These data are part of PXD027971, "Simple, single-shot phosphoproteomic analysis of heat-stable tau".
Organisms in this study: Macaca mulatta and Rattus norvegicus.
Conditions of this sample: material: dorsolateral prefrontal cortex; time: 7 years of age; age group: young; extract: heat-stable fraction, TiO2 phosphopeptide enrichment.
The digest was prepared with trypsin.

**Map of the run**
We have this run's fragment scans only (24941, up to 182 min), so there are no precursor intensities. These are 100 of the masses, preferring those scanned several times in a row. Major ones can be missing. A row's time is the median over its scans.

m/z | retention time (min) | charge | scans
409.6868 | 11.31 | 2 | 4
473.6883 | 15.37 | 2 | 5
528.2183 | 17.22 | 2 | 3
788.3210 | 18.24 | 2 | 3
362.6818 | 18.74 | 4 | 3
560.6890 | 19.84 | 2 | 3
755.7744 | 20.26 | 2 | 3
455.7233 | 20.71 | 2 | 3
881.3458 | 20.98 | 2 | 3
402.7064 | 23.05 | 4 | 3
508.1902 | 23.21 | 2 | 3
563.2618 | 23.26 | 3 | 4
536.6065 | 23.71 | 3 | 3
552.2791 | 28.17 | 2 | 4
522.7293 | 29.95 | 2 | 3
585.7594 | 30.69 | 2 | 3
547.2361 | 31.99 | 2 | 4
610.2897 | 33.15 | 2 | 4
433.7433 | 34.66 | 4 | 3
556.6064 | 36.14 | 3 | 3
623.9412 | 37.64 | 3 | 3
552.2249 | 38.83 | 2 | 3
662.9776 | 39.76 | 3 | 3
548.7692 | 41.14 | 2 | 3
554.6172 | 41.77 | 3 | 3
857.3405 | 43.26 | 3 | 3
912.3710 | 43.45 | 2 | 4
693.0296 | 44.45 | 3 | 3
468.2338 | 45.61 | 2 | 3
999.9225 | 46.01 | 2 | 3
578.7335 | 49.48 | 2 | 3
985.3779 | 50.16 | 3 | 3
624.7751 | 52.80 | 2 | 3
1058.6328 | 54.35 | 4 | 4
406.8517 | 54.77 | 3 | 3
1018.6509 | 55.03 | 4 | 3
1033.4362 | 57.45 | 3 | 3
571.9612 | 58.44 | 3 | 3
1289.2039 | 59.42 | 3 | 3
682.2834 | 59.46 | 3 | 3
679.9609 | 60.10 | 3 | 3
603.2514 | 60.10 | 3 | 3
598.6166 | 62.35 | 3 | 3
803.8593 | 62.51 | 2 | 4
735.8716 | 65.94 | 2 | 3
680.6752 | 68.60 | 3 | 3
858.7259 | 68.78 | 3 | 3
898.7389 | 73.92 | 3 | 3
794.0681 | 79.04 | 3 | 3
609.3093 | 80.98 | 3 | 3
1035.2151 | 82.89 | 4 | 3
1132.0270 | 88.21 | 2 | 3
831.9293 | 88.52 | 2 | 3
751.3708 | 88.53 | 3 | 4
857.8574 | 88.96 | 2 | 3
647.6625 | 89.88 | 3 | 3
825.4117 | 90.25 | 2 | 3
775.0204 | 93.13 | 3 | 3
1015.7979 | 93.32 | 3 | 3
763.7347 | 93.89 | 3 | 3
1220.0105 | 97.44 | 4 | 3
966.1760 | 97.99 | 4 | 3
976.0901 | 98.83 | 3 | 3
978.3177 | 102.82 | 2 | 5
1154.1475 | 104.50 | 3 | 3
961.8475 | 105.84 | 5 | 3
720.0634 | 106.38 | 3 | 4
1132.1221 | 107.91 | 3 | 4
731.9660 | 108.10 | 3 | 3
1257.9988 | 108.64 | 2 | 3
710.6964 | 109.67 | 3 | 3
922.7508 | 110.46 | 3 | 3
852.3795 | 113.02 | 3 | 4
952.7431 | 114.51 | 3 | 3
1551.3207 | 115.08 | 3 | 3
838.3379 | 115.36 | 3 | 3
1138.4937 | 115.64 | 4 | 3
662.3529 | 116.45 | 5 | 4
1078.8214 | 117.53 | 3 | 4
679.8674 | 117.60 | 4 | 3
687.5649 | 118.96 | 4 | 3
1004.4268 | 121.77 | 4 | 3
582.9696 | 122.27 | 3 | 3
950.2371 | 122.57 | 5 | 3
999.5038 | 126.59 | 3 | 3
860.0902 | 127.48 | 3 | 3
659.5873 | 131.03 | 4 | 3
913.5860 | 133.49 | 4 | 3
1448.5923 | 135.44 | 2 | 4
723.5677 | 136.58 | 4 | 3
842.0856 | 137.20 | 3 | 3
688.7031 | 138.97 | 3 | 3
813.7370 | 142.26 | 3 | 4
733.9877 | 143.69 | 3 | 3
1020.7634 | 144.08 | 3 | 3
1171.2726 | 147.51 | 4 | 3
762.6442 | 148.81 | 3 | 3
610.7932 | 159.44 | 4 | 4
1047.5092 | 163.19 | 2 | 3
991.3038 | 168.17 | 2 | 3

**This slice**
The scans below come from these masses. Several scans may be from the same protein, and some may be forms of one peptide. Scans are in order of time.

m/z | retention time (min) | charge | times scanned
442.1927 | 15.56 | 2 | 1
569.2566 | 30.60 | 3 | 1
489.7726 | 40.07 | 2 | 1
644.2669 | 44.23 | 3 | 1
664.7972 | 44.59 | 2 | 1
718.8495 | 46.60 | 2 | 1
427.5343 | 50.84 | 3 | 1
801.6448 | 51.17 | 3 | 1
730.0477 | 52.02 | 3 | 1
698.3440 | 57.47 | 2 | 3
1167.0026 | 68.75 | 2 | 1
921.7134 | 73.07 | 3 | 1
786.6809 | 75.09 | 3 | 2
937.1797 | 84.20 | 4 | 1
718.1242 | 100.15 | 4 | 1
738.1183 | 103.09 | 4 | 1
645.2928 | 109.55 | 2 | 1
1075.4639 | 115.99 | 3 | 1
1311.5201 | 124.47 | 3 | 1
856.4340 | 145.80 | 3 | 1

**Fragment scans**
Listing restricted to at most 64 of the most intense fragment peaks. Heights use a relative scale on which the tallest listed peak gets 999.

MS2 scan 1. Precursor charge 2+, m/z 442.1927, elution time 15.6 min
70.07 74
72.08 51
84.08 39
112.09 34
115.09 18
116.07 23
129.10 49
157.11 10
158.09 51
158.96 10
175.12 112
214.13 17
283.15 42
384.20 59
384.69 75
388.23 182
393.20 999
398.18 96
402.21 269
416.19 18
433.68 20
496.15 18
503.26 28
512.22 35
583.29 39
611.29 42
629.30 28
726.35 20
Match: RGS(ph)DGGVR
Confidence: firm
Protein: SH3 domain-binding protein 5 (EGK_02005, A0A8J8Y1G1)
What each peak is:
70.07 74 unassigned
72.08 51 Imm-V
84.08 39 unassigned
112.09 34 Imm-R-NH3
115.09 18 unassigned
116.07 23 unassigned
129.10 49 unassigned
157.11 10 y1-H2O
158.09 51 y1-NH3
158.96 10 unassigned
175.12 112 y1
214.13 17 b2
283.15 42 b3-H3PO4
384.20 59 unassigned
384.69 75 unassigned
388.23 182 y4
393.20 999 precursor-H3PO4++
398.18 96 b4-H3PO4
402.21 269 unassigned
416.19 18 unassigned
433.68 20 precursor-NH3++
496.15 18 b4
503.26 28 y5
512.22 35 b6-H3PO4
583.29 39 unassigned
611.29 42 b7-H3PO4
629.30 28 y7-H3PO4
726.35 20 unassigned

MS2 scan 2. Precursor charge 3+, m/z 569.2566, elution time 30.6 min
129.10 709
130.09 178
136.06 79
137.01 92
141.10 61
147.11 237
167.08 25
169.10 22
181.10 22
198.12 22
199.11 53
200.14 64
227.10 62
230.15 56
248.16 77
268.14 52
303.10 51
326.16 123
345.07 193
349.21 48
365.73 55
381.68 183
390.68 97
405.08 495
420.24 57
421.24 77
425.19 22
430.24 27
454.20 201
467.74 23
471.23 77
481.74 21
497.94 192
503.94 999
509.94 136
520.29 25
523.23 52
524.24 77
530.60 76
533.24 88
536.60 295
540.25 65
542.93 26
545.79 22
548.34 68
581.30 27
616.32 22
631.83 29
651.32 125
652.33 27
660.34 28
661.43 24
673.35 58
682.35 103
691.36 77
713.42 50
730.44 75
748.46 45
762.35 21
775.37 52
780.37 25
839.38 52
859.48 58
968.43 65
Match: APAPNAEEFTTEDGEK
Confidence: good
Protein: G-protein coupled receptors family 3 profile domain-containing protein (EGK_08454, G7NH55)
What each peak is:
129.10 709 y1-H2O
130.09 178 y1-NH3
136.06 79 unassigned
137.01 92 unassigned
141.10 61 a2
147.11 237 y1
167.08 25 unassigned
169.10 22 b2
181.10 22 unassigned
198.12 22 unassigned
199.11 53 unassigned
200.14 64 unassigned
227.10 62 unassigned
230.15 56 unassigned
248.16 77 unassigned
268.14 52 unassigned
303.10 51 unassigned
326.16 123 unassigned
345.07 193 unassigned
349.21 48 unassigned
365.73 55 unassigned
381.68 183 unassigned
390.68 97 unassigned
405.08 495 unassigned
420.24 57 unassigned
421.24 77 unassigned
425.19 22 unassigned
430.24 27 unassigned
454.20 201 unassigned
467.74 23 unassigned
471.23 77 unassigned
481.74 21 unassigned
497.94 192 unassigned
503.94 999 unassigned
509.94 136 unassigned
520.29 25 unassigned
523.23 52 unassigned
524.24 77 unassigned
530.60 76 unassigned
533.24 88 unassigned
536.60 295 unassigned
540.25 65 unassigned
542.93 26 unassigned
545.79 22 unassigned
548.34 68 unassigned
581.30 27 unassigned
616.32 22 unassigned
631.83 29 unassigned
651.32 125 b7
652.33 27 unassigned
660.34 28 unassigned
661.43 24 unassigned
673.35 58 unassigned
682.35 103 unassigned
691.36 77 unassigned
713.42 50 unassigned
730.44 75 unassigned
748.46 45 unassigned
762.35 21 b8-H2O
775.37 52 unassigned
780.37 25 b8
839.38 52 unassigned
859.48 58 unassigned
968.43 65 unassigned

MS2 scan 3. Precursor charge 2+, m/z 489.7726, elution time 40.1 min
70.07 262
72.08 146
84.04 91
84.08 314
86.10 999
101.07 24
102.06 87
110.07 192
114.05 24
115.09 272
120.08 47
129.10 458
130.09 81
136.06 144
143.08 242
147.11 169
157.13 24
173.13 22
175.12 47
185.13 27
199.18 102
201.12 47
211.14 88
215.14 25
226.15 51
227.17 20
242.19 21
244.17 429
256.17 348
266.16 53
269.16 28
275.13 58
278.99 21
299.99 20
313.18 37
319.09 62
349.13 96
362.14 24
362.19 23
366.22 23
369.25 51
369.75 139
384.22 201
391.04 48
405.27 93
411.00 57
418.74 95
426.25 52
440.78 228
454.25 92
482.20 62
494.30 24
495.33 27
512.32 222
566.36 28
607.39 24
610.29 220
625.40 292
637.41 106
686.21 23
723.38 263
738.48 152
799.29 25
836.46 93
Match: AALLKAS(ph)PK
Confidence: firm
Protein: Large ribosomal subunit protein eL14 (Rpl14, Q63507, Rattus norvegicus)
What each peak is:
70.07 262 Imm-P
72.08 146 unassigned
84.04 91 unassigned
84.08 314 Imm-K-NH3
86.10 999 Imm-L/I
101.07 24 unassigned
102.06 87 unassigned
110.07 192 unassigned
114.05 24 unassigned
115.09 272 a2
120.08 47 unassigned
129.10 458 y1-H2O
130.09 81 y1-NH3
136.06 144 unassigned
143.08 242 b2
147.11 169 y1
157.13 24 internal AL-CO
173.13 22 unassigned
175.12 47 unassigned
185.13 27 internal AL
199.18 102 internal LL-CO
201.12 47 unassigned
211.14 88 unassigned
215.14 25 unassigned
226.15 51 y2-H2O
227.17 20 internal LL
242.19 21 internal LK
244.17 429 y2
256.17 348 b3
266.16 53 unassigned
269.16 28 unassigned
275.13 58 unassigned
278.99 21 unassigned
299.99 20 unassigned
313.18 37 y3-H3PO4
319.09 62 unassigned
349.13 96 unassigned
362.14 24 unassigned
362.19 23 y6++
366.22 23 unassigned
369.25 51 b4
369.75 139 y7-H3PO4++
384.22 201 y4-H3PO4
391.04 48 unassigned
405.27 93 y8-H3PO4++
411.00 57 unassigned
418.74 95 y7++
426.25 52 unassigned
440.78 228 precursor-H3PO4++
454.25 92 y8++
482.20 62 y4
494.30 24 unassigned
495.33 27 unassigned
512.32 222 y5-H3PO4
566.36 28 unassigned
607.39 24 unassigned
610.29 220 y5
625.40 292 y6-H3PO4
637.41 106 b7-H3PO4
686.21 23 unassigned
723.38 263 y6
738.48 152 y7-H3PO4
799.29 25 unassigned
836.46 93 y7

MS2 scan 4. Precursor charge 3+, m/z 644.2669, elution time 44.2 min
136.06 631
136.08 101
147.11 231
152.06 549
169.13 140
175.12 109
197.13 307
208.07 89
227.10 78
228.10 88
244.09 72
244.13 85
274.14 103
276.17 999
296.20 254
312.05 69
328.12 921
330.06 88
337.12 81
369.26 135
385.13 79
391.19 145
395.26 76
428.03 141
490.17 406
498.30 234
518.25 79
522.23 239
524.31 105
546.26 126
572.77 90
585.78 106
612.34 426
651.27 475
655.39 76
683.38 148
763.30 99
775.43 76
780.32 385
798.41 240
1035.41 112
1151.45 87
Match: RVIENADGS(ph)EEEMDTR
Confidence: firm
Protein: Myosin heavy chain 11 (EGK_12535, G7NPQ6)
What each peak is:
136.06 631 unassigned
136.08 101 unassigned
147.11 231 unassigned
152.06 549 unassigned
169.13 140 unassigned
175.12 109 y1
197.13 307 unassigned
208.07 89 unassigned
227.10 78 unassigned
228.10 88 unassigned
244.09 72 unassigned
244.13 85 unassigned
274.14 103 unassigned
276.17 999 y2
296.20 254 unassigned
312.05 69 unassigned
328.12 921 unassigned
330.06 88 unassigned
337.12 81 unassigned
369.26 135 b3
385.13 79 unassigned
391.19 145 y3
395.26 76 unassigned
428.03 141 unassigned
490.17 406 unassigned
498.30 234 b4
518.25 79 unassigned
522.23 239 y4
524.31 105 unassigned
546.26 126 unassigned
572.77 90 unassigned
585.78 106 unassigned
612.34 426 b5
651.27 475 y5
655.39 76 a6
683.38 148 b6
763.30 99 y6-NH3
775.43 76 unassigned
780.32 385 y6
798.41 240 b7
1035.41 112 y9-H3PO4
1151.45 87 unassigned

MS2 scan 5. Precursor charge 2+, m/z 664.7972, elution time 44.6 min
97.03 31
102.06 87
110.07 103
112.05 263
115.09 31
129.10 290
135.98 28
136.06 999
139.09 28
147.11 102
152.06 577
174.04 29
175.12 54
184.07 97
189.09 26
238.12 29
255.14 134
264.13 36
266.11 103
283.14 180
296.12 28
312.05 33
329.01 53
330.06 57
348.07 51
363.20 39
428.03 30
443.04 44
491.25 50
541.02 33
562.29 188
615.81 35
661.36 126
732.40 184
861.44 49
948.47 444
Match: S(ph)NVSEAVAQSTR
Confidence: firm
Protein: Triosephosphate isomerase (TPI1, P15426)
What each peak is:
97.03 31 unassigned
102.06 87 Imm-E
110.07 103 unassigned
112.05 263 unassigned
115.09 31 unassigned
129.10 290 unassigned
135.98 28 unassigned
136.06 999 unassigned
139.09 28 unassigned
147.11 102 unassigned
152.06 577 unassigned
174.04 29 unassigned
175.12 54 y1
184.07 97 b2-H3PO4
189.09 26 unassigned
238.12 29 unassigned
255.14 134 unassigned
264.13 36 unassigned
266.11 103 unassigned
283.14 180 b3-H3PO4
296.12 28 unassigned
312.05 33 unassigned
329.01 53 unassigned
330.06 57 unassigned
348.07 51 unassigned
363.20 39 y3
428.03 30 unassigned
443.04 44 unassigned
491.25 50 y4
541.02 33 unassigned
562.29 188 y5
615.81 35 precursor-H3PO4++
661.36 126 y6
732.40 184 y7
861.44 49 y8
948.47 444 y9

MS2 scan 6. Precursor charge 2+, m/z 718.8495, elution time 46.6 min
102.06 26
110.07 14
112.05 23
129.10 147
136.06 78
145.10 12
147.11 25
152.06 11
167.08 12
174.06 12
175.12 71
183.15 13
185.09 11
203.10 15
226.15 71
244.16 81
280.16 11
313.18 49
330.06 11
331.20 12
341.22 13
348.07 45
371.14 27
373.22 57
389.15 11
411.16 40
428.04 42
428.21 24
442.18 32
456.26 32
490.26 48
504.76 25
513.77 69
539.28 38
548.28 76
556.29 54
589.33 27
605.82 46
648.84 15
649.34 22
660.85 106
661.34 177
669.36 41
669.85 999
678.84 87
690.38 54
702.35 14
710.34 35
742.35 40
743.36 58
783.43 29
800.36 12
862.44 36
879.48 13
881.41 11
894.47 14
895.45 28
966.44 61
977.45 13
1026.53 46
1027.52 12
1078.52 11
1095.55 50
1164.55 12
Match: RRAGDLLEDS(ph)PK
Confidence: good
Protein: Heparin binding growth factor (HDGF, H9EWD6)
What each peak is:
102.06 26 Imm-E
110.07 14 unassigned
112.05 23 unassigned
129.10 147 y1-H2O
136.06 78 unassigned
145.10 12 unassigned
147.11 25 y1
152.06 11 unassigned
167.08 12 unassigned
174.06 12 unassigned
175.12 71 unassigned
183.15 13 unassigned
185.09 11 unassigned
203.10 15 unassigned
226.15 71 y2-H2O
244.16 81 y2
280.16 11 unassigned
313.18 49 y3-H3PO4
330.06 11 unassigned
331.20 12 unassigned
341.22 13 unassigned
348.07 45 unassigned
371.14 27 unassigned
373.22 57 unassigned
389.15 11 unassigned
411.16 40 y3
428.04 42 unassigned
428.21 24 y4-H3PO4
442.18 32 unassigned
456.26 32 b8++
490.26 48 unassigned
504.76 25 b9-H2O++
513.77 69 b9++
539.28 38 unassigned
548.28 76 b10-H3PO4++
556.29 54 b5
589.33 27 unassigned
605.82 46 unassigned
648.84 15 unassigned
649.34 22 unassigned
660.85 106 unassigned
661.34 177 unassigned
669.36 41 unassigned
669.85 999 precursor-H3PO4++
678.84 87 unassigned
690.38 54 unassigned
702.35 14 unassigned
710.34 35 precursor-NH3++
742.35 40 unassigned
743.36 58 unassigned
783.43 29 y7-H3PO4
800.36 12 unassigned
862.44 36 unassigned
879.48 13 unassigned
881.41 11 unassigned
894.47 14 b8-NH3
895.45 28 unassigned
966.44 61 unassigned
977.45 13 unassigned
1026.53 46 b9
1027.52 12 unassigned
1078.52 11 unassigned
1095.55 50 b10-H3PO4
1164.55 12 unassigned

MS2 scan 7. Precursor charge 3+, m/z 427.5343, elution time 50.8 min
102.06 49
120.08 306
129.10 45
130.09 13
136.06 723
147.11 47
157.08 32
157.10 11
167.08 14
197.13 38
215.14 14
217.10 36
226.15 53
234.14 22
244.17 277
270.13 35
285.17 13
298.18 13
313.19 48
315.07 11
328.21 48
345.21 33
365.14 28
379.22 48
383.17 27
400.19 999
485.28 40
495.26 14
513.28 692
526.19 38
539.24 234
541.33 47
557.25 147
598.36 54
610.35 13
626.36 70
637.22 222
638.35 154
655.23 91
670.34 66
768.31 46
Against scan 6, this peptide measures about 156.10 Da lighter. Recurring here: scan 6's y1 and y2. Moved by the same mass: scan 6's b5 to 400.19 (b4 here).
Match: RAGDLLEDS(ph)PK
Confidence: firm
Protein: Heparin binding growth factor (HDGF, H9EWD6)
What each peak is:
102.06 49 Imm-E
120.08 306 unassigned
129.10 45 y1-H2O
130.09 13 y1-NH3
136.06 723 unassigned
147.11 47 y1
157.08 32 unassigned
157.10 11 y3-H3PO4++
167.08 14 unassigned
197.13 38 unassigned
215.14 14 unassigned
217.10 36 unassigned
226.15 53 y2-H2O
234.14 22 unassigned
244.17 277 y2
270.13 35 unassigned
285.17 13 b3
298.18 13 unassigned
313.19 48 y3-H3PO4
315.07 11 unassigned
328.21 48 unassigned
345.21 33 unassigned
365.14 28 unassigned
379.22 48 unassigned
383.17 27 b4-NH3
400.19 999 b4
485.28 40 a5
495.26 14 b5-H2O
513.28 692 b5
526.19 38 y4
539.24 234 unassigned
541.33 47 unassigned
557.25 147 y5-H3PO4
598.36 54 a6
610.35 13 unassigned
626.36 70 b6
637.22 222 y5-H2O
638.35 154 unassigned
655.23 91 y5
670.34 66 y6-H3PO4
768.31 46 y6

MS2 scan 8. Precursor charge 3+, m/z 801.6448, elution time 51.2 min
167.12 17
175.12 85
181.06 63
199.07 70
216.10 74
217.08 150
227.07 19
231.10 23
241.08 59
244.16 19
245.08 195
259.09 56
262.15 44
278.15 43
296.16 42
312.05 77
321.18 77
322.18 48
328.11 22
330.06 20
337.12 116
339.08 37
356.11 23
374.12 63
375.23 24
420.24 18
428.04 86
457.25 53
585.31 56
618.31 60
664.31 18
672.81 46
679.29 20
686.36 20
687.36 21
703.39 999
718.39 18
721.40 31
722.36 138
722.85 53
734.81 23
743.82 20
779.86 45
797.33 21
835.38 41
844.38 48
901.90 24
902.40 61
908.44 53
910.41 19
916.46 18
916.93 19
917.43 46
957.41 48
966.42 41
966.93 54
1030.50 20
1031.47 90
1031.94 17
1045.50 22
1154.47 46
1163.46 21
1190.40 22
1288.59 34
Match: DEEEDEDVS(ph)TEHWHQGPQR
Confidence: tentative
Also possible: DEEEDEDVST(ph)EHWHQGPQR, speculative
Protein: Histidine rich calcium binding protein (A0A5F8APL3)
What each peak is, assuming the first:
167.12 17 unassigned
175.12 85 y1
181.06 63 unassigned
199.07 70 unassigned
216.10 74 unassigned
217.08 150 a2
227.07 19 b2-H2O
231.10 23 unassigned
241.08 59 unassigned
244.16 19 unassigned
245.08 195 b2
259.09 56 unassigned
262.15 44 unassigned
278.15 43 unassigned
296.16 42 unassigned
312.05 77 unassigned
321.18 77 unassigned
322.18 48 unassigned
328.11 22 unassigned
330.06 20 unassigned
337.12 116 unassigned
339.08 37 unassigned
356.11 23 b3-H2O
374.12 63 b3
375.23 24 unassigned
420.24 18 unassigned
428.04 86 unassigned
457.25 53 y4
585.31 56 y5
618.31 60 unassigned
664.31 18 unassigned
672.81 46 y11-H3PO4++
679.29 20 unassigned
686.36 20 unassigned
687.36 21 unassigned
703.39 999 unassigned
718.39 18 unassigned
721.40 31 unassigned
722.36 138 unassigned
722.85 53 unassigned
734.81 23 unassigned
743.82 20 unassigned
779.86 45 y13-H3PO4++
797.33 21 unassigned
835.38 41 unassigned
844.38 48 y14-H3PO4++
901.90 24 y15-H3PO4++
902.40 61 unassigned
908.44 53 unassigned
910.41 19 unassigned
916.46 18 unassigned
916.93 19 unassigned
917.43 46 unassigned
957.41 48 unassigned
966.42 41 y16-H3PO4++
966.93 54 y16-H3PO4++ isotope
1030.50 20 unassigned
1031.47 90 unassigned
1031.94 17 unassigned
1045.50 22 y8
1154.47 46 unassigned
1163.46 21 unassigned
1190.40 22 unassigned
1288.59 34 unassigned

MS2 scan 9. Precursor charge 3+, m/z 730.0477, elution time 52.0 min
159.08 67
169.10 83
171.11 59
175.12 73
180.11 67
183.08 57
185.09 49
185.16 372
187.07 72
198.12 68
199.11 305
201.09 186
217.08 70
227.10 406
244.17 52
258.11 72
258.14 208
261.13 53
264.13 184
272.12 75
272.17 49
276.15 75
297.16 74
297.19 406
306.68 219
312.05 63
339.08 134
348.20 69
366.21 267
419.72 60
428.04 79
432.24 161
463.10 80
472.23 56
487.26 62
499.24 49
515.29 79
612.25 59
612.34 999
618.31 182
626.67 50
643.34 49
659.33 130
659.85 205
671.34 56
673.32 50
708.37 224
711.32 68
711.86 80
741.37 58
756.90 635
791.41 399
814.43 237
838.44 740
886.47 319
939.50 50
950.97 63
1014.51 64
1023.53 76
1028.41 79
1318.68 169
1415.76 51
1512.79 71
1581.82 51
Match: VIPAKS(ph)PPPPTHGTQLGAPSR
Confidence: good
Protein: Myocyte enhancer factor 2D (MEF2D, F6VKY1)
What each peak is:
159.08 67 unassigned
169.10 83 unassigned
171.11 59 unassigned
175.12 73 y1
180.11 67 unassigned
183.08 57 unassigned
185.09 49 unassigned
185.16 372 a2
187.07 72 unassigned
198.12 68 unassigned
199.11 305 unassigned
201.09 186 unassigned
217.08 70 unassigned
227.10 406 unassigned
244.17 52 unassigned
258.11 72 unassigned
258.14 208 unassigned
261.13 53 unassigned
264.13 184 unassigned
272.12 75 unassigned
272.17 49 unassigned
276.15 75 unassigned
297.16 74 unassigned
297.19 406 internal PAK
306.68 219 unassigned
312.05 63 unassigned
339.08 134 unassigned
348.20 69 unassigned
366.21 267 unassigned
419.72 60 unassigned
428.04 79 unassigned
432.24 161 unassigned
463.10 80 unassigned
472.23 56 unassigned
487.26 62 y5
499.24 49 unassigned
515.29 79 unassigned
612.25 59 unassigned
612.34 999 unassigned
618.31 182 unassigned
626.67 50 unassigned
643.34 49 unassigned
659.33 130 y19+++
659.85 205 y13++
671.34 56 b13-H2O++
673.32 50 unassigned
708.37 224 y14++
711.32 68 unassigned
711.86 80 unassigned
741.37 58 unassigned
756.90 635 y15++
791.41 399 y16-H3PO4++
814.43 237 unassigned
838.44 740 unassigned
886.47 319 y9
939.50 50 y19-H3PO4++
950.97 63 unassigned
1014.51 64 unassigned
1023.53 76 y10
1028.41 79 unassigned
1318.68 169 y13
1415.76 51 y14
1512.79 71 y15
1581.82 51 y16-H3PO4

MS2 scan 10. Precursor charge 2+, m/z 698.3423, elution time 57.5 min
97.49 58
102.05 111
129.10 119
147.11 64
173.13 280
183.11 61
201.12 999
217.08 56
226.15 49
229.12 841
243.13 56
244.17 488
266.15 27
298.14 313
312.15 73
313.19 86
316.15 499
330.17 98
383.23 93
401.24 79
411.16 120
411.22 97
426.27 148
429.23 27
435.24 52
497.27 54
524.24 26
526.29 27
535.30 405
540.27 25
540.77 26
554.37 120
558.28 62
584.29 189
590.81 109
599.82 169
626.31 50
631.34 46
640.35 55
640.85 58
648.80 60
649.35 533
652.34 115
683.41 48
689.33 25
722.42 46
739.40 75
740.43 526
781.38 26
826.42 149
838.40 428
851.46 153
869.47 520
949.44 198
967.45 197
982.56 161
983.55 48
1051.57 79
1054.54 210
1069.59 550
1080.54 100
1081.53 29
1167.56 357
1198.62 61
Match: VESLPRGAFS(ph)PR
Confidence: tentative
Also possible: EVSLPRGAFS(ph)PR, speculative
What each peak is, assuming the first:
97.49 58 unassigned
102.05 111 Imm-E
129.10 119 unassigned
147.11 64 unassigned
173.13 280 unassigned
183.11 61 unassigned
201.12 999 a2
217.08 56 internal ES
226.15 49 unassigned
229.12 841 b2
243.13 56 unassigned
244.17 488 unassigned
266.15 27 unassigned
298.14 313 b3-H2O
312.15 73 internal ESL-H2O
313.19 86 unassigned
316.15 499 b3
330.17 98 internal ESL
383.23 93 unassigned
401.24 79 a4
411.16 120 unassigned
411.22 97 b4-H2O
426.27 148 unassigned
429.23 27 b4
435.24 52 y8-H3PO4++
497.27 54 unassigned
524.24 26 unassigned
526.29 27 unassigned
535.30 405 y10-H3PO4++
540.27 25 unassigned
540.77 26 y9++
554.37 120 unassigned
558.28 62 unassigned
584.29 189 y10++
590.81 109 unassigned
599.82 169 y11-H3PO4++
626.31 50 unassigned
631.34 46 unassigned
640.35 55 unassigned
640.85 58 unassigned
648.80 60 y11++
649.35 533 precursor-H3PO4++
652.34 115 unassigned
683.41 48 unassigned
689.33 25 precursor-H2O++
722.42 46 unassigned
739.40 75 unassigned
740.43 526 unassigned
781.38 26 unassigned
826.42 149 unassigned
838.40 428 unassigned
851.46 153 unassigned
869.47 520 y8-H3PO4
949.44 198 y8-H2O
967.45 197 y8
982.56 161 y9-H3PO4
983.55 48 unassigned
1051.57 79 unassigned
1054.54 210 unassigned
1069.59 550 y10-H3PO4
1080.54 100 unassigned
1081.53 29 unassigned
1167.56 357 y10
1198.62 61 y11-H3PO4

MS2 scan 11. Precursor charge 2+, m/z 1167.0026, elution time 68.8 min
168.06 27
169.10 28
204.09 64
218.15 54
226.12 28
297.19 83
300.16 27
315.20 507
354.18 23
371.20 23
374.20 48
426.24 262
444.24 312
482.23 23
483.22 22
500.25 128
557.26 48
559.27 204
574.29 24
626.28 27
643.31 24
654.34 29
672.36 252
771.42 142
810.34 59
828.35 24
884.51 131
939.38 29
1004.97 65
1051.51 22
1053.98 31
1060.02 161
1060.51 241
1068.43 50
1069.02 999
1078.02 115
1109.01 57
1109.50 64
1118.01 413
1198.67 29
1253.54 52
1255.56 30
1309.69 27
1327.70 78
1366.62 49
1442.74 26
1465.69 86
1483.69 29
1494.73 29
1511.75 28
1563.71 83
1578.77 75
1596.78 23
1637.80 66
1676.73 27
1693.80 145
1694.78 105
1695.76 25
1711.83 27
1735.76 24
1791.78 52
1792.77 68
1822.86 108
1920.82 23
Match: KGNAEGS(ph)S(ph)DEEGKLVIDEPAK
Confidence: firm
Protein: Heparin binding growth factor (HDGF, H9EWD6)
What each peak is:
168.06 27 unassigned
169.10 28 b2-NH3
204.09 64 unassigned
218.15 54 y2
226.12 28 unassigned
297.19 83 y3-H2O
300.16 27 b3
315.20 507 y3
354.18 23 b4-NH3
371.20 23 b4
374.20 48 unassigned
426.24 262 y4-H2O
444.24 312 y4
482.23 23 b5-H2O
483.22 22 b5-NH3
500.25 128 b5
557.26 48 b6
559.27 204 y5
574.29 24 unassigned
626.28 27 b7-H3PO4
643.31 24 unassigned
654.34 29 y6-H2O
672.36 252 y6
771.42 142 y7
810.34 59 unassigned
828.35 24 unassigned
884.51 131 y8
939.38 29 unassigned
1004.97 65 unassigned
1051.51 22 unassigned
1053.98 31 unassigned
1060.02 161 unassigned
1060.51 241 unassigned
1068.43 50 unassigned
1069.02 999 unassigned
1078.02 115 unassigned
1109.01 57 unassigned
1109.50 64 unassigned
1118.01 413 precursor-H3PO4++
1198.67 29 y11
1253.54 52 unassigned
1255.56 30 unassigned
1309.69 27 y12-H2O
1327.70 78 y12
1366.62 49 unassigned
1442.74 26 y13
1465.69 86 unassigned
1483.69 29 unassigned
1494.73 29 unassigned
1511.75 28 y14-H3PO4
1563.71 83 unassigned
1578.77 75 unassigned
1596.78 23 unassigned
1637.80 66 unassigned
1676.73 27 b16-H3PO4
1693.80 145 unassigned
1694.78 105 unassigned
1695.76 25 unassigned
1711.83 27 unassigned
1735.76 24 y16-H3PO4
1791.78 52 b17-H3PO4
1792.77 68 b17-H3PO4 isotope
1822.86 108 unassigned
1920.82 23 b18-H3PO4

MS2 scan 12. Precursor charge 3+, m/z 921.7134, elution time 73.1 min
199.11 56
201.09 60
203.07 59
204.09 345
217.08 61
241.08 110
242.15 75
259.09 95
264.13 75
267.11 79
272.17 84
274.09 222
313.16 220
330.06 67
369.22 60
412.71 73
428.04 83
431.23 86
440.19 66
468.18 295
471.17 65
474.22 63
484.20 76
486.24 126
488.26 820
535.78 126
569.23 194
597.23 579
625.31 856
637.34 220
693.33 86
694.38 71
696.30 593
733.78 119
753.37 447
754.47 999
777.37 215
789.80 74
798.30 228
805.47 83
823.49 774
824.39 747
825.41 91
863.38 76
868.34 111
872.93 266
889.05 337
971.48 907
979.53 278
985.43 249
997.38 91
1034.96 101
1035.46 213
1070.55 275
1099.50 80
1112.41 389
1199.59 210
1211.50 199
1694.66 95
Match: SQDHEVGDEDVS(ph)GEEVFAQHGGQAR
Confidence: firm
Protein: Histidine rich calcium binding protein (A0A5F8APL3)
What each peak is:
199.11 56 unassigned
201.09 60 unassigned
203.07 59 unassigned
204.09 345 unassigned
217.08 61 unassigned
241.08 110 internal EE-H2O
242.15 75 unassigned
259.09 95 internal EE
264.13 75 unassigned
267.11 79 internal HE
272.17 84 unassigned
274.09 222 unassigned
313.16 220 y6++
330.06 67 unassigned
369.22 60 unassigned
412.71 73 y8++
428.04 83 unassigned
431.23 86 y4
440.19 66 a4
468.18 295 b4
471.17 65 unassigned
474.22 63 unassigned
484.20 76 unassigned
486.24 126 y9++
488.26 820 y5
535.78 126 y10++
569.23 194 a5
597.23 579 b5
625.31 856 y6
637.34 220 unassigned
693.33 86 y13++
694.38 71 unassigned
696.30 593 b6
733.78 119 b14-H3PO4++
753.37 447 y7
754.47 999 unassigned
777.37 215 y15-H3PO4++
789.80 74 unassigned
798.30 228 b15-H3PO4++
805.47 83 unassigned
823.49 774 unassigned
824.39 747 unassigned
825.41 91 unassigned
863.38 76 unassigned
868.34 111 b8
872.93 266 unassigned
889.05 337 precursor-H3PO4+++
971.48 907 y9
979.53 278 unassigned
985.43 249 y19-H3PO4++
997.38 91 b9
1034.96 101 y20-H3PO4++
1035.46 213 y20-H3PO4++ isotope
1070.55 275 y10
1099.50 80 y21-H3PO4++
1112.41 389 b10
1199.59 210 y11
1211.50 199 unassigned
1694.66 95 b16-H3PO4

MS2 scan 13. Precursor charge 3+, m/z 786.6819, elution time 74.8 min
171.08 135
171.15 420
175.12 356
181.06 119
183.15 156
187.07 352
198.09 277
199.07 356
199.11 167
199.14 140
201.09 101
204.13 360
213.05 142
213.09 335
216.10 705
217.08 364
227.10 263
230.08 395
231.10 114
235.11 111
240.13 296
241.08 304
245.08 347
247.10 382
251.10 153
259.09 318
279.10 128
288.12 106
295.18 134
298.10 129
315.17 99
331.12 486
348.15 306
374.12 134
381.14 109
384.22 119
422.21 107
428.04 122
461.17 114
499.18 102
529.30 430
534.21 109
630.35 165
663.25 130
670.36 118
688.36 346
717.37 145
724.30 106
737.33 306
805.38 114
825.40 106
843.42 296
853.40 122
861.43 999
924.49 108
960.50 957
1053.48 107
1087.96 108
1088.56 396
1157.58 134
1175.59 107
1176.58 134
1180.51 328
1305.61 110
Match: KVSDVTSSGVQSFDEEEGETNN
Confidence: firm
Protein: Protein FAM131B (EGK_14276, G7MN60)
What each peak is:
171.08 135 unassigned
171.15 420 unassigned
175.12 356 unassigned
181.06 119 unassigned
183.15 156 unassigned
187.07 352 unassigned
198.09 277 unassigned
199.07 356 unassigned
199.11 167 unassigned
199.14 140 unassigned
201.09 101 unassigned
204.13 360 unassigned
213.05 142 unassigned
213.09 335 unassigned
216.10 705 unassigned
217.08 364 unassigned
227.10 263 unassigned
230.08 395 y2-NH3
231.10 114 unassigned
235.11 111 unassigned
240.13 296 unassigned
241.08 304 unassigned
245.08 347 unassigned
247.10 382 y2
251.10 153 unassigned
259.09 318 unassigned
279.10 128 unassigned
288.12 106 internal GET
295.18 134 unassigned
298.10 129 unassigned
315.17 99 internal VQS
331.12 486 y3-NH3
348.15 306 y3
374.12 134 internal DEE
381.14 109 unassigned
384.22 119 unassigned
422.21 107 b9-H2O++
428.04 122 unassigned
461.17 114 unassigned
499.18 102 unassigned
529.30 430 b5
534.21 109 y5
630.35 165 b6
663.25 130 y6
670.36 118 unassigned
688.36 346 unassigned
717.37 145 unassigned
724.30 106 unassigned
737.33 306 unassigned
805.38 114 unassigned
825.40 106 unassigned
843.42 296 b9-H2O
853.40 122 unassigned
861.43 999 b9
924.49 108 unassigned
960.50 957 b10
1053.48 107 unassigned
1087.96 108 unassigned
1088.56 396 b11
1157.58 134 b12-H2O
1175.59 107 b12
1176.58 134 unassigned
1180.51 328 unassigned
1305.61 110 unassigned

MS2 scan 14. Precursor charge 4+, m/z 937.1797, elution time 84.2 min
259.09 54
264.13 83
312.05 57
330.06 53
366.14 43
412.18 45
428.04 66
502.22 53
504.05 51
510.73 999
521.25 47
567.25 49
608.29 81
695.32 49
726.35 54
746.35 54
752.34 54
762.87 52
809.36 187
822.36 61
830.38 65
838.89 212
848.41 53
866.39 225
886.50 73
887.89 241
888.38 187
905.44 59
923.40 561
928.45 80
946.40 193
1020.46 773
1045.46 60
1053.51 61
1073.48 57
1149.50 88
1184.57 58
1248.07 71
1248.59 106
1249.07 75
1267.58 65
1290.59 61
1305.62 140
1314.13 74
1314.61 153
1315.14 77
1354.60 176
Match: ETPQGELRPEVAEDEVPRS(ph)PVAEEPGGGGSSSSEAK picked at isotope +1
Confidence: tentative
Also possible: ET(ph)PQGELRPEVAEDEVPRSPVAEEPGGGGSSSSEAK picked at isotope +1, speculative
Protein: SH3 domain-binding protein 5 (EGK_02005, A0A8J8Y1G1)
What each peak is, assuming the first:
259.09 54 internal EE
264.13 83 unassigned
312.05 57 unassigned
330.06 53 unassigned
366.14 43 unassigned
412.18 45 internal PQGE
428.04 66 unassigned
502.22 53 y12-NH3++
504.05 51 unassigned
510.73 999 y12++
521.25 47 y5
567.25 49 unassigned
608.29 81 y6
695.32 49 y7
726.35 54 unassigned
746.35 54 unassigned
752.34 54 y8
762.87 52 unassigned
809.36 187 y9
822.36 61 unassigned
830.38 65 unassigned
838.89 212 unassigned
848.41 53 unassigned
866.39 225 y10
886.50 73 unassigned
887.89 241 unassigned
888.38 187 unassigned
905.44 59 unassigned
923.40 561 y11
928.45 80 unassigned
946.40 193 unassigned
1020.46 773 y12
1045.46 60 unassigned
1053.51 61 unassigned
1073.48 57 unassigned
1149.50 88 y13
1184.57 58 unassigned
1248.07 71 unassigned
1248.59 106 unassigned
1249.07 75 unassigned
1267.58 65 unassigned
1290.59 61 unassigned
1305.62 140 unassigned
1314.13 74 b24-H3PO4++
1314.61 153 unassigned
1315.14 77 unassigned
1354.60 176 b24-NH3++

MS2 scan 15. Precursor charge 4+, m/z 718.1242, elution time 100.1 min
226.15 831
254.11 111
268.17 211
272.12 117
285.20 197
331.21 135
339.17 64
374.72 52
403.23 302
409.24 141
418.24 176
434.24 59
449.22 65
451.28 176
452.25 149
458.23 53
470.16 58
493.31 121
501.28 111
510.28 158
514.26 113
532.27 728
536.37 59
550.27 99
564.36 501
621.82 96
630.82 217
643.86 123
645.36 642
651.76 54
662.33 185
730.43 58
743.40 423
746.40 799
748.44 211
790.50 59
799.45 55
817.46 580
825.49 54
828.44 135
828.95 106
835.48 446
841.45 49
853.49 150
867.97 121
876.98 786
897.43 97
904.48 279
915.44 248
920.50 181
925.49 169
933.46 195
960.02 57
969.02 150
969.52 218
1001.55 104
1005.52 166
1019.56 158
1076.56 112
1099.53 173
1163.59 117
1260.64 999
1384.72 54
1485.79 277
Match: KRPS(ph)LPSSPSPGLPKPSATSATLELDR
Confidence: firm
Protein: Transforming growth factor beta-1-induced transcript 1 protein (TGFB1I1, A0A1D5QK16)
What each peak is:
226.15 831 internal PK
254.11 111 internal PSS-H2O
268.17 211 internal PGL
272.12 117 internal PSS
285.20 197 b2
331.21 135 b6-H3PO4++
339.17 64 internal PSPG
374.72 52 b7-H3PO4++
403.23 302 y3
409.24 141 unassigned
418.24 176 b8-H3PO4++
434.24 59 unassigned
449.22 65 unassigned
451.28 176 b4-H3PO4
452.25 149 internal PSPGL
458.23 53 b8-H2O++
470.16 58 unassigned
493.31 121 internal PGLPK
501.28 111 unassigned
510.28 158 b10-H3PO4++
514.26 113 y4-H2O
532.27 728 y4
536.37 59 unassigned
550.27 99 b10-H2O++
564.36 501 b5-H3PO4
621.82 96 y12-H2O++
630.82 217 y12++
643.86 123 b13-H3PO4++
645.36 642 y5
651.76 54 unassigned
662.33 185 b5
730.43 58 unassigned
743.40 423 y14++
746.40 799 y6
748.44 211 b7-H3PO4
790.50 59 unassigned
799.45 55 unassigned
817.46 580 unassigned
825.49 54 unassigned
828.44 135 unassigned
828.95 106 unassigned
835.48 446 b8-H3PO4
841.45 49 unassigned
853.49 150 unassigned
867.97 121 y17-H2O++
876.98 786 y17++
897.43 97 unassigned
904.48 279 y8
915.44 248 b8-H2O
920.50 181 y18++
925.49 169 unassigned
933.46 195 b8
960.02 57 y19-H2O++
969.02 150 y19++
969.52 218 y19++ isotope
1001.55 104 unassigned
1005.52 166 y9
1019.56 158 b10-H3PO4
1076.56 112 y10
1099.53 173 b10-H2O
1163.59 117 y11
1260.64 999 y12
1384.72 54 unassigned
1485.79 277 y14

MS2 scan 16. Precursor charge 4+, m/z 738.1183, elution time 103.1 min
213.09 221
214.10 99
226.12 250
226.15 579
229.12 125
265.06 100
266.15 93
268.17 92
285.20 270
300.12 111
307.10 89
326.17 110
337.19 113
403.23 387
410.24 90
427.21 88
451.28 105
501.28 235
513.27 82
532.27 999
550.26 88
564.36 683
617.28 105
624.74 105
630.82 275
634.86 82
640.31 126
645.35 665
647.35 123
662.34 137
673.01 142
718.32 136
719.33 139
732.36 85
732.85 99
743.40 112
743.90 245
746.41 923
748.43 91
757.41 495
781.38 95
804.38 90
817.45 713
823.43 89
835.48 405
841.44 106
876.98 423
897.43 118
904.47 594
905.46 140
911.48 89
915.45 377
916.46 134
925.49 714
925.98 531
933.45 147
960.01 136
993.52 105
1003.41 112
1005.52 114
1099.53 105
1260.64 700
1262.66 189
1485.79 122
Compared with scan 15, this peptide measures about 79.98 Da heavier. Shared peaks include that scan's y6, y8, y9, y12, y12++, y14, y14++ and y17++.
Match: KRPS(ph)LPSSPS(ph)PGLPKPSATSATLELDR
Confidence: good
Protein: Transforming growth factor beta-1-induced transcript 1 protein (TGFB1I1, A0A1D5QK16)
What each peak is:
213.09 221 unassigned
214.10 99 unassigned
226.12 250 unassigned
226.15 579 internal PK
229.12 125 internal LD
265.06 100 internal PS(ph)
266.15 93 unassigned
268.17 92 b2-NH3
285.20 270 b2
300.12 111 unassigned
307.10 89 unassigned
326.17 110 unassigned
337.19 113 unassigned
403.23 387 y3
410.24 90 internal PKPS
427.21 88 unassigned
451.28 105 b4-H3PO4
501.28 235 unassigned
513.27 82 unassigned
532.27 999 y4
550.26 88 b10-H3PO4++
564.36 683 b5-H3PO4
617.28 105 unassigned
624.74 105 unassigned
630.82 275 y12++
634.86 82 unassigned
640.31 126 unassigned
645.35 665 y5
647.35 123 unassigned
662.34 137 b5
673.01 142 y19+++
718.32 136 unassigned
719.33 139 unassigned
732.36 85 unassigned
732.85 99 unassigned
743.40 112 y14++
743.90 245 unassigned
746.41 923 y6
748.43 91 unassigned
757.41 495 unassigned
781.38 95 unassigned
804.38 90 unassigned
817.45 713 unassigned
823.43 89 unassigned
835.48 405 b8-H3PO4
841.44 106 unassigned
876.98 423 y17++
897.43 118 unassigned
904.47 594 y8
905.46 140 a8
911.48 89 y18-H3PO4++
915.45 377 b8-H2O
916.46 134 unassigned
925.49 714 unassigned
925.98 531 unassigned
933.45 147 b8
960.01 136 y19-H3PO4++
993.52 105 unassigned
1003.41 112 unassigned
1005.52 114 y9
1099.53 105 b10-H3PO4
1260.64 700 y12
1262.66 189 unassigned
1485.79 122 y14

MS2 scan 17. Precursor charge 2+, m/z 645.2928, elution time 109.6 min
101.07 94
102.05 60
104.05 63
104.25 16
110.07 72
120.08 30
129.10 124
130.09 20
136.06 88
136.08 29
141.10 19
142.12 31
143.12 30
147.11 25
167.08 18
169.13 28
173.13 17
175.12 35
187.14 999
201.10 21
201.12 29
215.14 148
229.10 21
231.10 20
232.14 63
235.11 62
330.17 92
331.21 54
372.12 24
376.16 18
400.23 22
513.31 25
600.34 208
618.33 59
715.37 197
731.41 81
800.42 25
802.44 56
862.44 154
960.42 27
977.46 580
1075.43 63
Match: TIDFDSLS(ph)VGR
Confidence: good
Also possible: TIDFDS(ph)LSVGR, speculative
Protein: Dihydropyrimidinase-related protein 2 (DPYSL2, A0A1D5Q0K5)
What each peak is, assuming the first:
101.07 94 unassigned
102.05 60 unassigned
104.05 63 unassigned
104.25 16 unassigned
110.07 72 unassigned
120.08 30 Imm-F
129.10 124 unassigned
130.09 20 unassigned
136.06 88 unassigned
136.08 29 unassigned
141.10 19 unassigned
142.12 31 unassigned
143.12 30 unassigned
147.11 25 unassigned
167.08 18 unassigned
169.13 28 unassigned
173.13 17 internal SL-CO
175.12 35 y1
187.14 999 a2
201.10 21 unassigned
201.12 29 internal SL
215.14 148 b2
229.10 21 unassigned
231.10 20 unassigned
232.14 63 y2
235.11 62 unassigned
330.17 92 b3
331.21 54 y3
372.12 24 unassigned
376.16 18 unassigned
400.23 22 y4-H3PO4
513.31 25 y5-H3PO4
600.34 208 y6-H3PO4
618.33 59 unassigned
715.37 197 y7-H3PO4
731.41 81 unassigned
800.42 25 unassigned
802.44 56 unassigned
862.44 154 y8-H3PO4
960.42 27 y8
977.46 580 y9-H3PO4
1075.43 63 unassigned

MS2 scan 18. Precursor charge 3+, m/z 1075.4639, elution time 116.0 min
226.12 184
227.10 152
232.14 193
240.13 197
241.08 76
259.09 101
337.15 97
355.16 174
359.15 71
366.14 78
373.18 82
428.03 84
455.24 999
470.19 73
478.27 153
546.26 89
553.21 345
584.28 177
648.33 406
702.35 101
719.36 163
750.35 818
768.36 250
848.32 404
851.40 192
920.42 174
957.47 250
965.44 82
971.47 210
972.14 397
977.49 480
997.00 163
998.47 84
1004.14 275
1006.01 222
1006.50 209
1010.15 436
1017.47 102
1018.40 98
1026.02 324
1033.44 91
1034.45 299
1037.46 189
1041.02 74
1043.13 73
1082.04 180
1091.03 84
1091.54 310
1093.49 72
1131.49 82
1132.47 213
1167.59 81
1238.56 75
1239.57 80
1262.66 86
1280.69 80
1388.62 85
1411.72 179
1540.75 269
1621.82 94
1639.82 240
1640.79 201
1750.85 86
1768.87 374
Match: EAATLEGERPLLMEVEKNST(ph)PS(ph)EPGS(ph)GR
Confidence: tentative
Also possible: EAATLEGERPLLMEVEKNS(ph)T(ph)PSEPGS(ph)GR, speculative; EAATLEGERPLLMEVEKNS(ph)TPS(ph)EPGS(ph)GR, speculative
Protein: Heparin binding growth factor (HDGF, H9EWD6)
What each peak is, assuming the first:
226.12 184 unassigned
227.10 152 unassigned
232.14 193 y2
240.13 197 unassigned
241.08 76 unassigned
259.09 101 unassigned
337.15 97 unassigned
355.16 174 b4-H2O
359.15 71 unassigned
366.14 78 unassigned
373.18 82 b4
428.03 84 unassigned
455.24 999 y5-H3PO4
470.19 73 unassigned
478.27 153 unassigned
546.26 89 unassigned
553.21 345 y5
584.28 177 y6-H3PO4
648.33 406 unassigned
702.35 101 unassigned
719.36 163 unassigned
750.35 818 unassigned
768.36 250 unassigned
848.32 404 y8-H3PO4
851.40 192 unassigned
920.42 174 unassigned
957.47 250 b9
965.44 82 unassigned
971.47 210 unassigned
972.14 397 unassigned
977.49 480 unassigned
997.00 163 b18-H2O++
998.47 84 unassigned
1004.14 275 unassigned
1006.01 222 b18++
1006.50 209 unassigned
1010.15 436 unassigned
1017.47 102 unassigned
1018.40 98 unassigned
1026.02 324 unassigned
1033.44 91 unassigned
1034.45 299 unassigned
1037.46 189 unassigned
1041.02 74 b19-NH3++
1043.13 73 unassigned
1082.04 180 unassigned
1091.03 84 b20-H3PO4++
1091.54 310 unassigned
1093.49 72 unassigned
1131.49 82 unassigned
1132.47 213 unassigned
1167.59 81 b11
1238.56 75 unassigned
1239.57 80 unassigned
1262.66 86 b12-H2O
1280.69 80 b12
1388.62 85 unassigned
1411.72 179 b13
1540.75 269 b14
1621.82 94 b15-H2O
1639.82 240 b15
1640.79 201 unassigned
1750.85 86 b16-H2O
1768.87 374 b16

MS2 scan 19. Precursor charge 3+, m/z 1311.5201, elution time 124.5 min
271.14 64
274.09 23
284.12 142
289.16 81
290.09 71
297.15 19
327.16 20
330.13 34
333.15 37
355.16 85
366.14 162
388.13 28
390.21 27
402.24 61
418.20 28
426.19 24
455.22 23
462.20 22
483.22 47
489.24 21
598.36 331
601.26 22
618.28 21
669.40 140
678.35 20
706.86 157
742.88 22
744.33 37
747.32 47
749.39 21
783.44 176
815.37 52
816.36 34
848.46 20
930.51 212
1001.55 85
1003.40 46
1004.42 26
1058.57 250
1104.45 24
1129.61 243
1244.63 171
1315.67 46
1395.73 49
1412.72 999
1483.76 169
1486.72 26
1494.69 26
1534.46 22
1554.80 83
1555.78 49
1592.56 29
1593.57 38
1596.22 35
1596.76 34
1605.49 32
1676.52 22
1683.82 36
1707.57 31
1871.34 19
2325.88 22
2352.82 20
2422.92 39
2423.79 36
Match: GVNFAEEPMHS(ph)DS(ph)EDGEEEEAAPADAGAFNAPVINR
Confidence: firm
Protein: Protein kinase cAMP-dependent type II regulatory subunit beta (PRKAR2B, F6Q503)
What each peak is:
271.14 64 b3
274.09 23 unassigned
284.12 142 internal PAD
289.16 81 y2
290.09 71 unassigned
297.15 19 unassigned
327.16 20 unassigned
330.13 34 internal AEE
333.15 37 internal NFA
355.16 85 internal APAD
366.14 162 unassigned
388.13 28 unassigned
390.21 27 a4
402.24 61 y3
418.20 28 b4
426.19 24 unassigned
455.22 23 unassigned
462.20 22 internal NFAE
483.22 47 internal PADAGA
489.24 21 b5
598.36 331 y5
601.26 22 b6-NH3
618.28 21 b6
669.40 140 y6
678.35 20 unassigned
706.86 157 y14++
742.88 22 unassigned
744.33 37 unassigned
747.32 47 b7
749.39 21 unassigned
783.44 176 y7
815.37 52 unassigned
816.36 34 unassigned
848.46 20 unassigned
930.51 212 y8
1001.55 85 y9
1003.40 46 unassigned
1004.42 26 unassigned
1058.57 250 y10
1104.45 24 unassigned
1129.61 243 y11
1244.63 171 y12
1315.67 46 y13
1395.73 49 unassigned
1412.72 999 y14
1483.76 169 y15
1486.72 26 unassigned
1494.69 26 unassigned
1534.46 22 unassigned
1554.80 83 y16
1555.78 49 unassigned
1592.56 29 b14-H3PO4
1593.57 38 b14-H3PO4 isotope
1596.22 35 unassigned
1596.76 34 unassigned
1605.49 32 unassigned
1676.52 22 unassigned
1683.82 36 y17
1707.57 31 unassigned
1871.34 19 unassigned
2325.88 22 unassigned
2352.82 20 unassigned
2422.92 39 unassigned
2423.79 36 unassigned

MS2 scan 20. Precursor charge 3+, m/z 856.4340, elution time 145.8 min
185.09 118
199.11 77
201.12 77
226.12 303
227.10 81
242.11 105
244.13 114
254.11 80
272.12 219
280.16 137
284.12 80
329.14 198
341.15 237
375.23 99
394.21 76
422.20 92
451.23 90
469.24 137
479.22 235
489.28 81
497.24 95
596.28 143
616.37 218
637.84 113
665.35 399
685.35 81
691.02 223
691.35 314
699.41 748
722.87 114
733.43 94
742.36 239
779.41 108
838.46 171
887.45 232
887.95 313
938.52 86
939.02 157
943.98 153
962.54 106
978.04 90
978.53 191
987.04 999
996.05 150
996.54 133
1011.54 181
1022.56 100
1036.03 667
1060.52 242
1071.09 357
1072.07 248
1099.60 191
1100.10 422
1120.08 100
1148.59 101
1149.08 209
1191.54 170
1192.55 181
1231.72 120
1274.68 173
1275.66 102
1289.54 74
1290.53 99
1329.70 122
Match: N(deam)GVGPAPSLSELDLRPPS(ph)PINLSR
Confidence: good
Protein: Proline-rich transmembrane protein 3 (PRRT3, F7HJU3)
What each peak is:
185.09 118 internal PS
199.11 77 unassigned
201.12 77 internal SL
226.12 303 internal GPA
227.10 81 unassigned
242.11 105 unassigned
244.13 114 a3
254.11 80 b3-H2O
272.12 219 b3
280.16 137 unassigned
284.12 80 unassigned
329.14 198 b4
341.15 237 unassigned
375.23 99 y3
394.21 76 unassigned
422.20 92 unassigned
451.23 90 unassigned
469.24 137 a6
479.22 235 b6-H2O
489.28 81 y4
497.24 95 b6
596.28 143 unassigned
616.37 218 y11-H3PO4++
637.84 113 unassigned
665.35 399 y11++
685.35 81 unassigned
691.02 223 unassigned
691.35 314 unassigned
699.41 748 y6
722.87 114 y12++
733.43 94 unassigned
742.36 239 unassigned
779.41 108 y13++
838.46 171 y15-H3PO4++
887.45 232 y15++
887.95 313 y15++ isotope
938.52 86 y17-H3PO4++
939.02 157 y17-H3PO4++ isotope
943.98 153 y16++
962.54 106 y9-H3PO4
978.04 90 unassigned
978.53 191 unassigned
987.04 999 y18-H3PO4++
996.05 150 unassigned
996.54 133 unassigned
1011.54 181 unassigned
1022.56 100 y19-H3PO4++
1036.03 667 y18++
1060.52 242 y9
1071.09 357 y20-H3PO4++
1072.07 248 unassigned
1099.60 191 y21-H3PO4++
1100.10 422 y21-H3PO4++ isotope
1120.08 100 y20++
1148.59 101 y21++
1149.08 209 unassigned
1191.54 170 unassigned
1192.55 181 unassigned
1231.72 120 y11-H3PO4
1274.68 173 unassigned
1275.66 102 unassigned
1289.54 74 unassigned
1290.53 99 unassigned
1329.70 122 y11

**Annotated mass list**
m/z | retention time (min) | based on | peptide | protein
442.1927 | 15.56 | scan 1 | RGS(ph)DGGVR | SH3 domain-binding protein 5 (A0A8J8Y1G1)
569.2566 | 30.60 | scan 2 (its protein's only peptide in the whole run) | APAPNAEEFTTEDGEK | G-protein coupled receptors family 3 profile domain-containing protein (G7NH55) (rests on one peptide)
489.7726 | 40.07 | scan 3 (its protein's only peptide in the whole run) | AALLKAS(ph)PK | Rpl14 (rests on one peptide)
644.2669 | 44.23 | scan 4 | RVIENADGS(ph)EEEMDTR | Myosin heavy chain 11 (G7NPQ6)
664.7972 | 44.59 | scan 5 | S(ph)NVSEAVAQSTR | TPI1
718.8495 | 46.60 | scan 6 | RRAGDLLEDS(ph)PK | HDGF
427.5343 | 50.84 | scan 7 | RAGDLLEDS(ph)PK | HDGF
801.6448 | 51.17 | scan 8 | DEEEDEDVS(ph)TEHWHQGPQR (site uncertain) | Histidine rich calcium binding protein (A0A5F8APL3)
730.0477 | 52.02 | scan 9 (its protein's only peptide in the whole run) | VIPAKS(ph)PPPPTHGTQLGAPSR | MEF2D (rests on one peptide)
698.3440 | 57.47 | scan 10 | VESLPRGAFS(ph)PR (only a guess) | -
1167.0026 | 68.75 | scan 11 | KGNAEGS(ph)S(ph)DEEGKLVIDEPAK | HDGF
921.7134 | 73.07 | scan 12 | SQDHEVGDEDVS(ph)GEEVFAQHGGQAR | Histidine rich calcium binding protein (A0A5F8APL3)
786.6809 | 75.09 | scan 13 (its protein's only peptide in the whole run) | KVSDVTSSGVQSFDEEEGETNN | Protein FAM131B (G7MN60) (rests on one peptide)
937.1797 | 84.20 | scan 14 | ETPQGELRPEVAEDEVPRS(ph)PVAEEPGGGGSSSSEAK picked at isotope +1 (site uncertain) | SH3 domain-binding protein 5 (A0A8J8Y1G1)
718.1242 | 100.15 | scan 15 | KRPS(ph)LPSSPSPGLPKPSATSATLELDR | TGFB1I1
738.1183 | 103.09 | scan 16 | KRPS(ph)LPSSPS(ph)PGLPKPSATSATLELDR | TGFB1I1
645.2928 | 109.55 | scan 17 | TIDFDSLS(ph)VGR (site uncertain) | DPYSL2
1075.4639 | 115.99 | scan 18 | EAATLEGERPLLMEVEKNST(ph)PS(ph)EPGS(ph)GR (site uncertain) | HDGF
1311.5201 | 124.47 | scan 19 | GVNFAEEPMHS(ph)DS(ph)EDGEEEEAAPADAGAFNAPVINR | PRKAR2B
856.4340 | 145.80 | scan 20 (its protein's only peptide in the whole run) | N(deam)GVGPAPSLSELDLRPPS(ph)PINLSR | PRRT3 (rests on one peptide)

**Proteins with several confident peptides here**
- Scans 1 and 14: 2 peptides of SH3 domain-binding protein 5 (EGK_02005, A0A8J8Y1G1). These scans cover residues 12-47 and 376-383 of its 393 residues.
- Scans 6, 7, 11 and 18: 4 peptides of Heparin binding growth factor (HDGF, H9EWD6). These scans cover residues 126-146, 156-167 and 181-208 of its 240 residues.
- Scans 8 and 12: 2 peptides of Histidine rich calcium binding protein (A0A5F8APL3). These scans cover residues 108-132 and 453-471 of its 799 residues.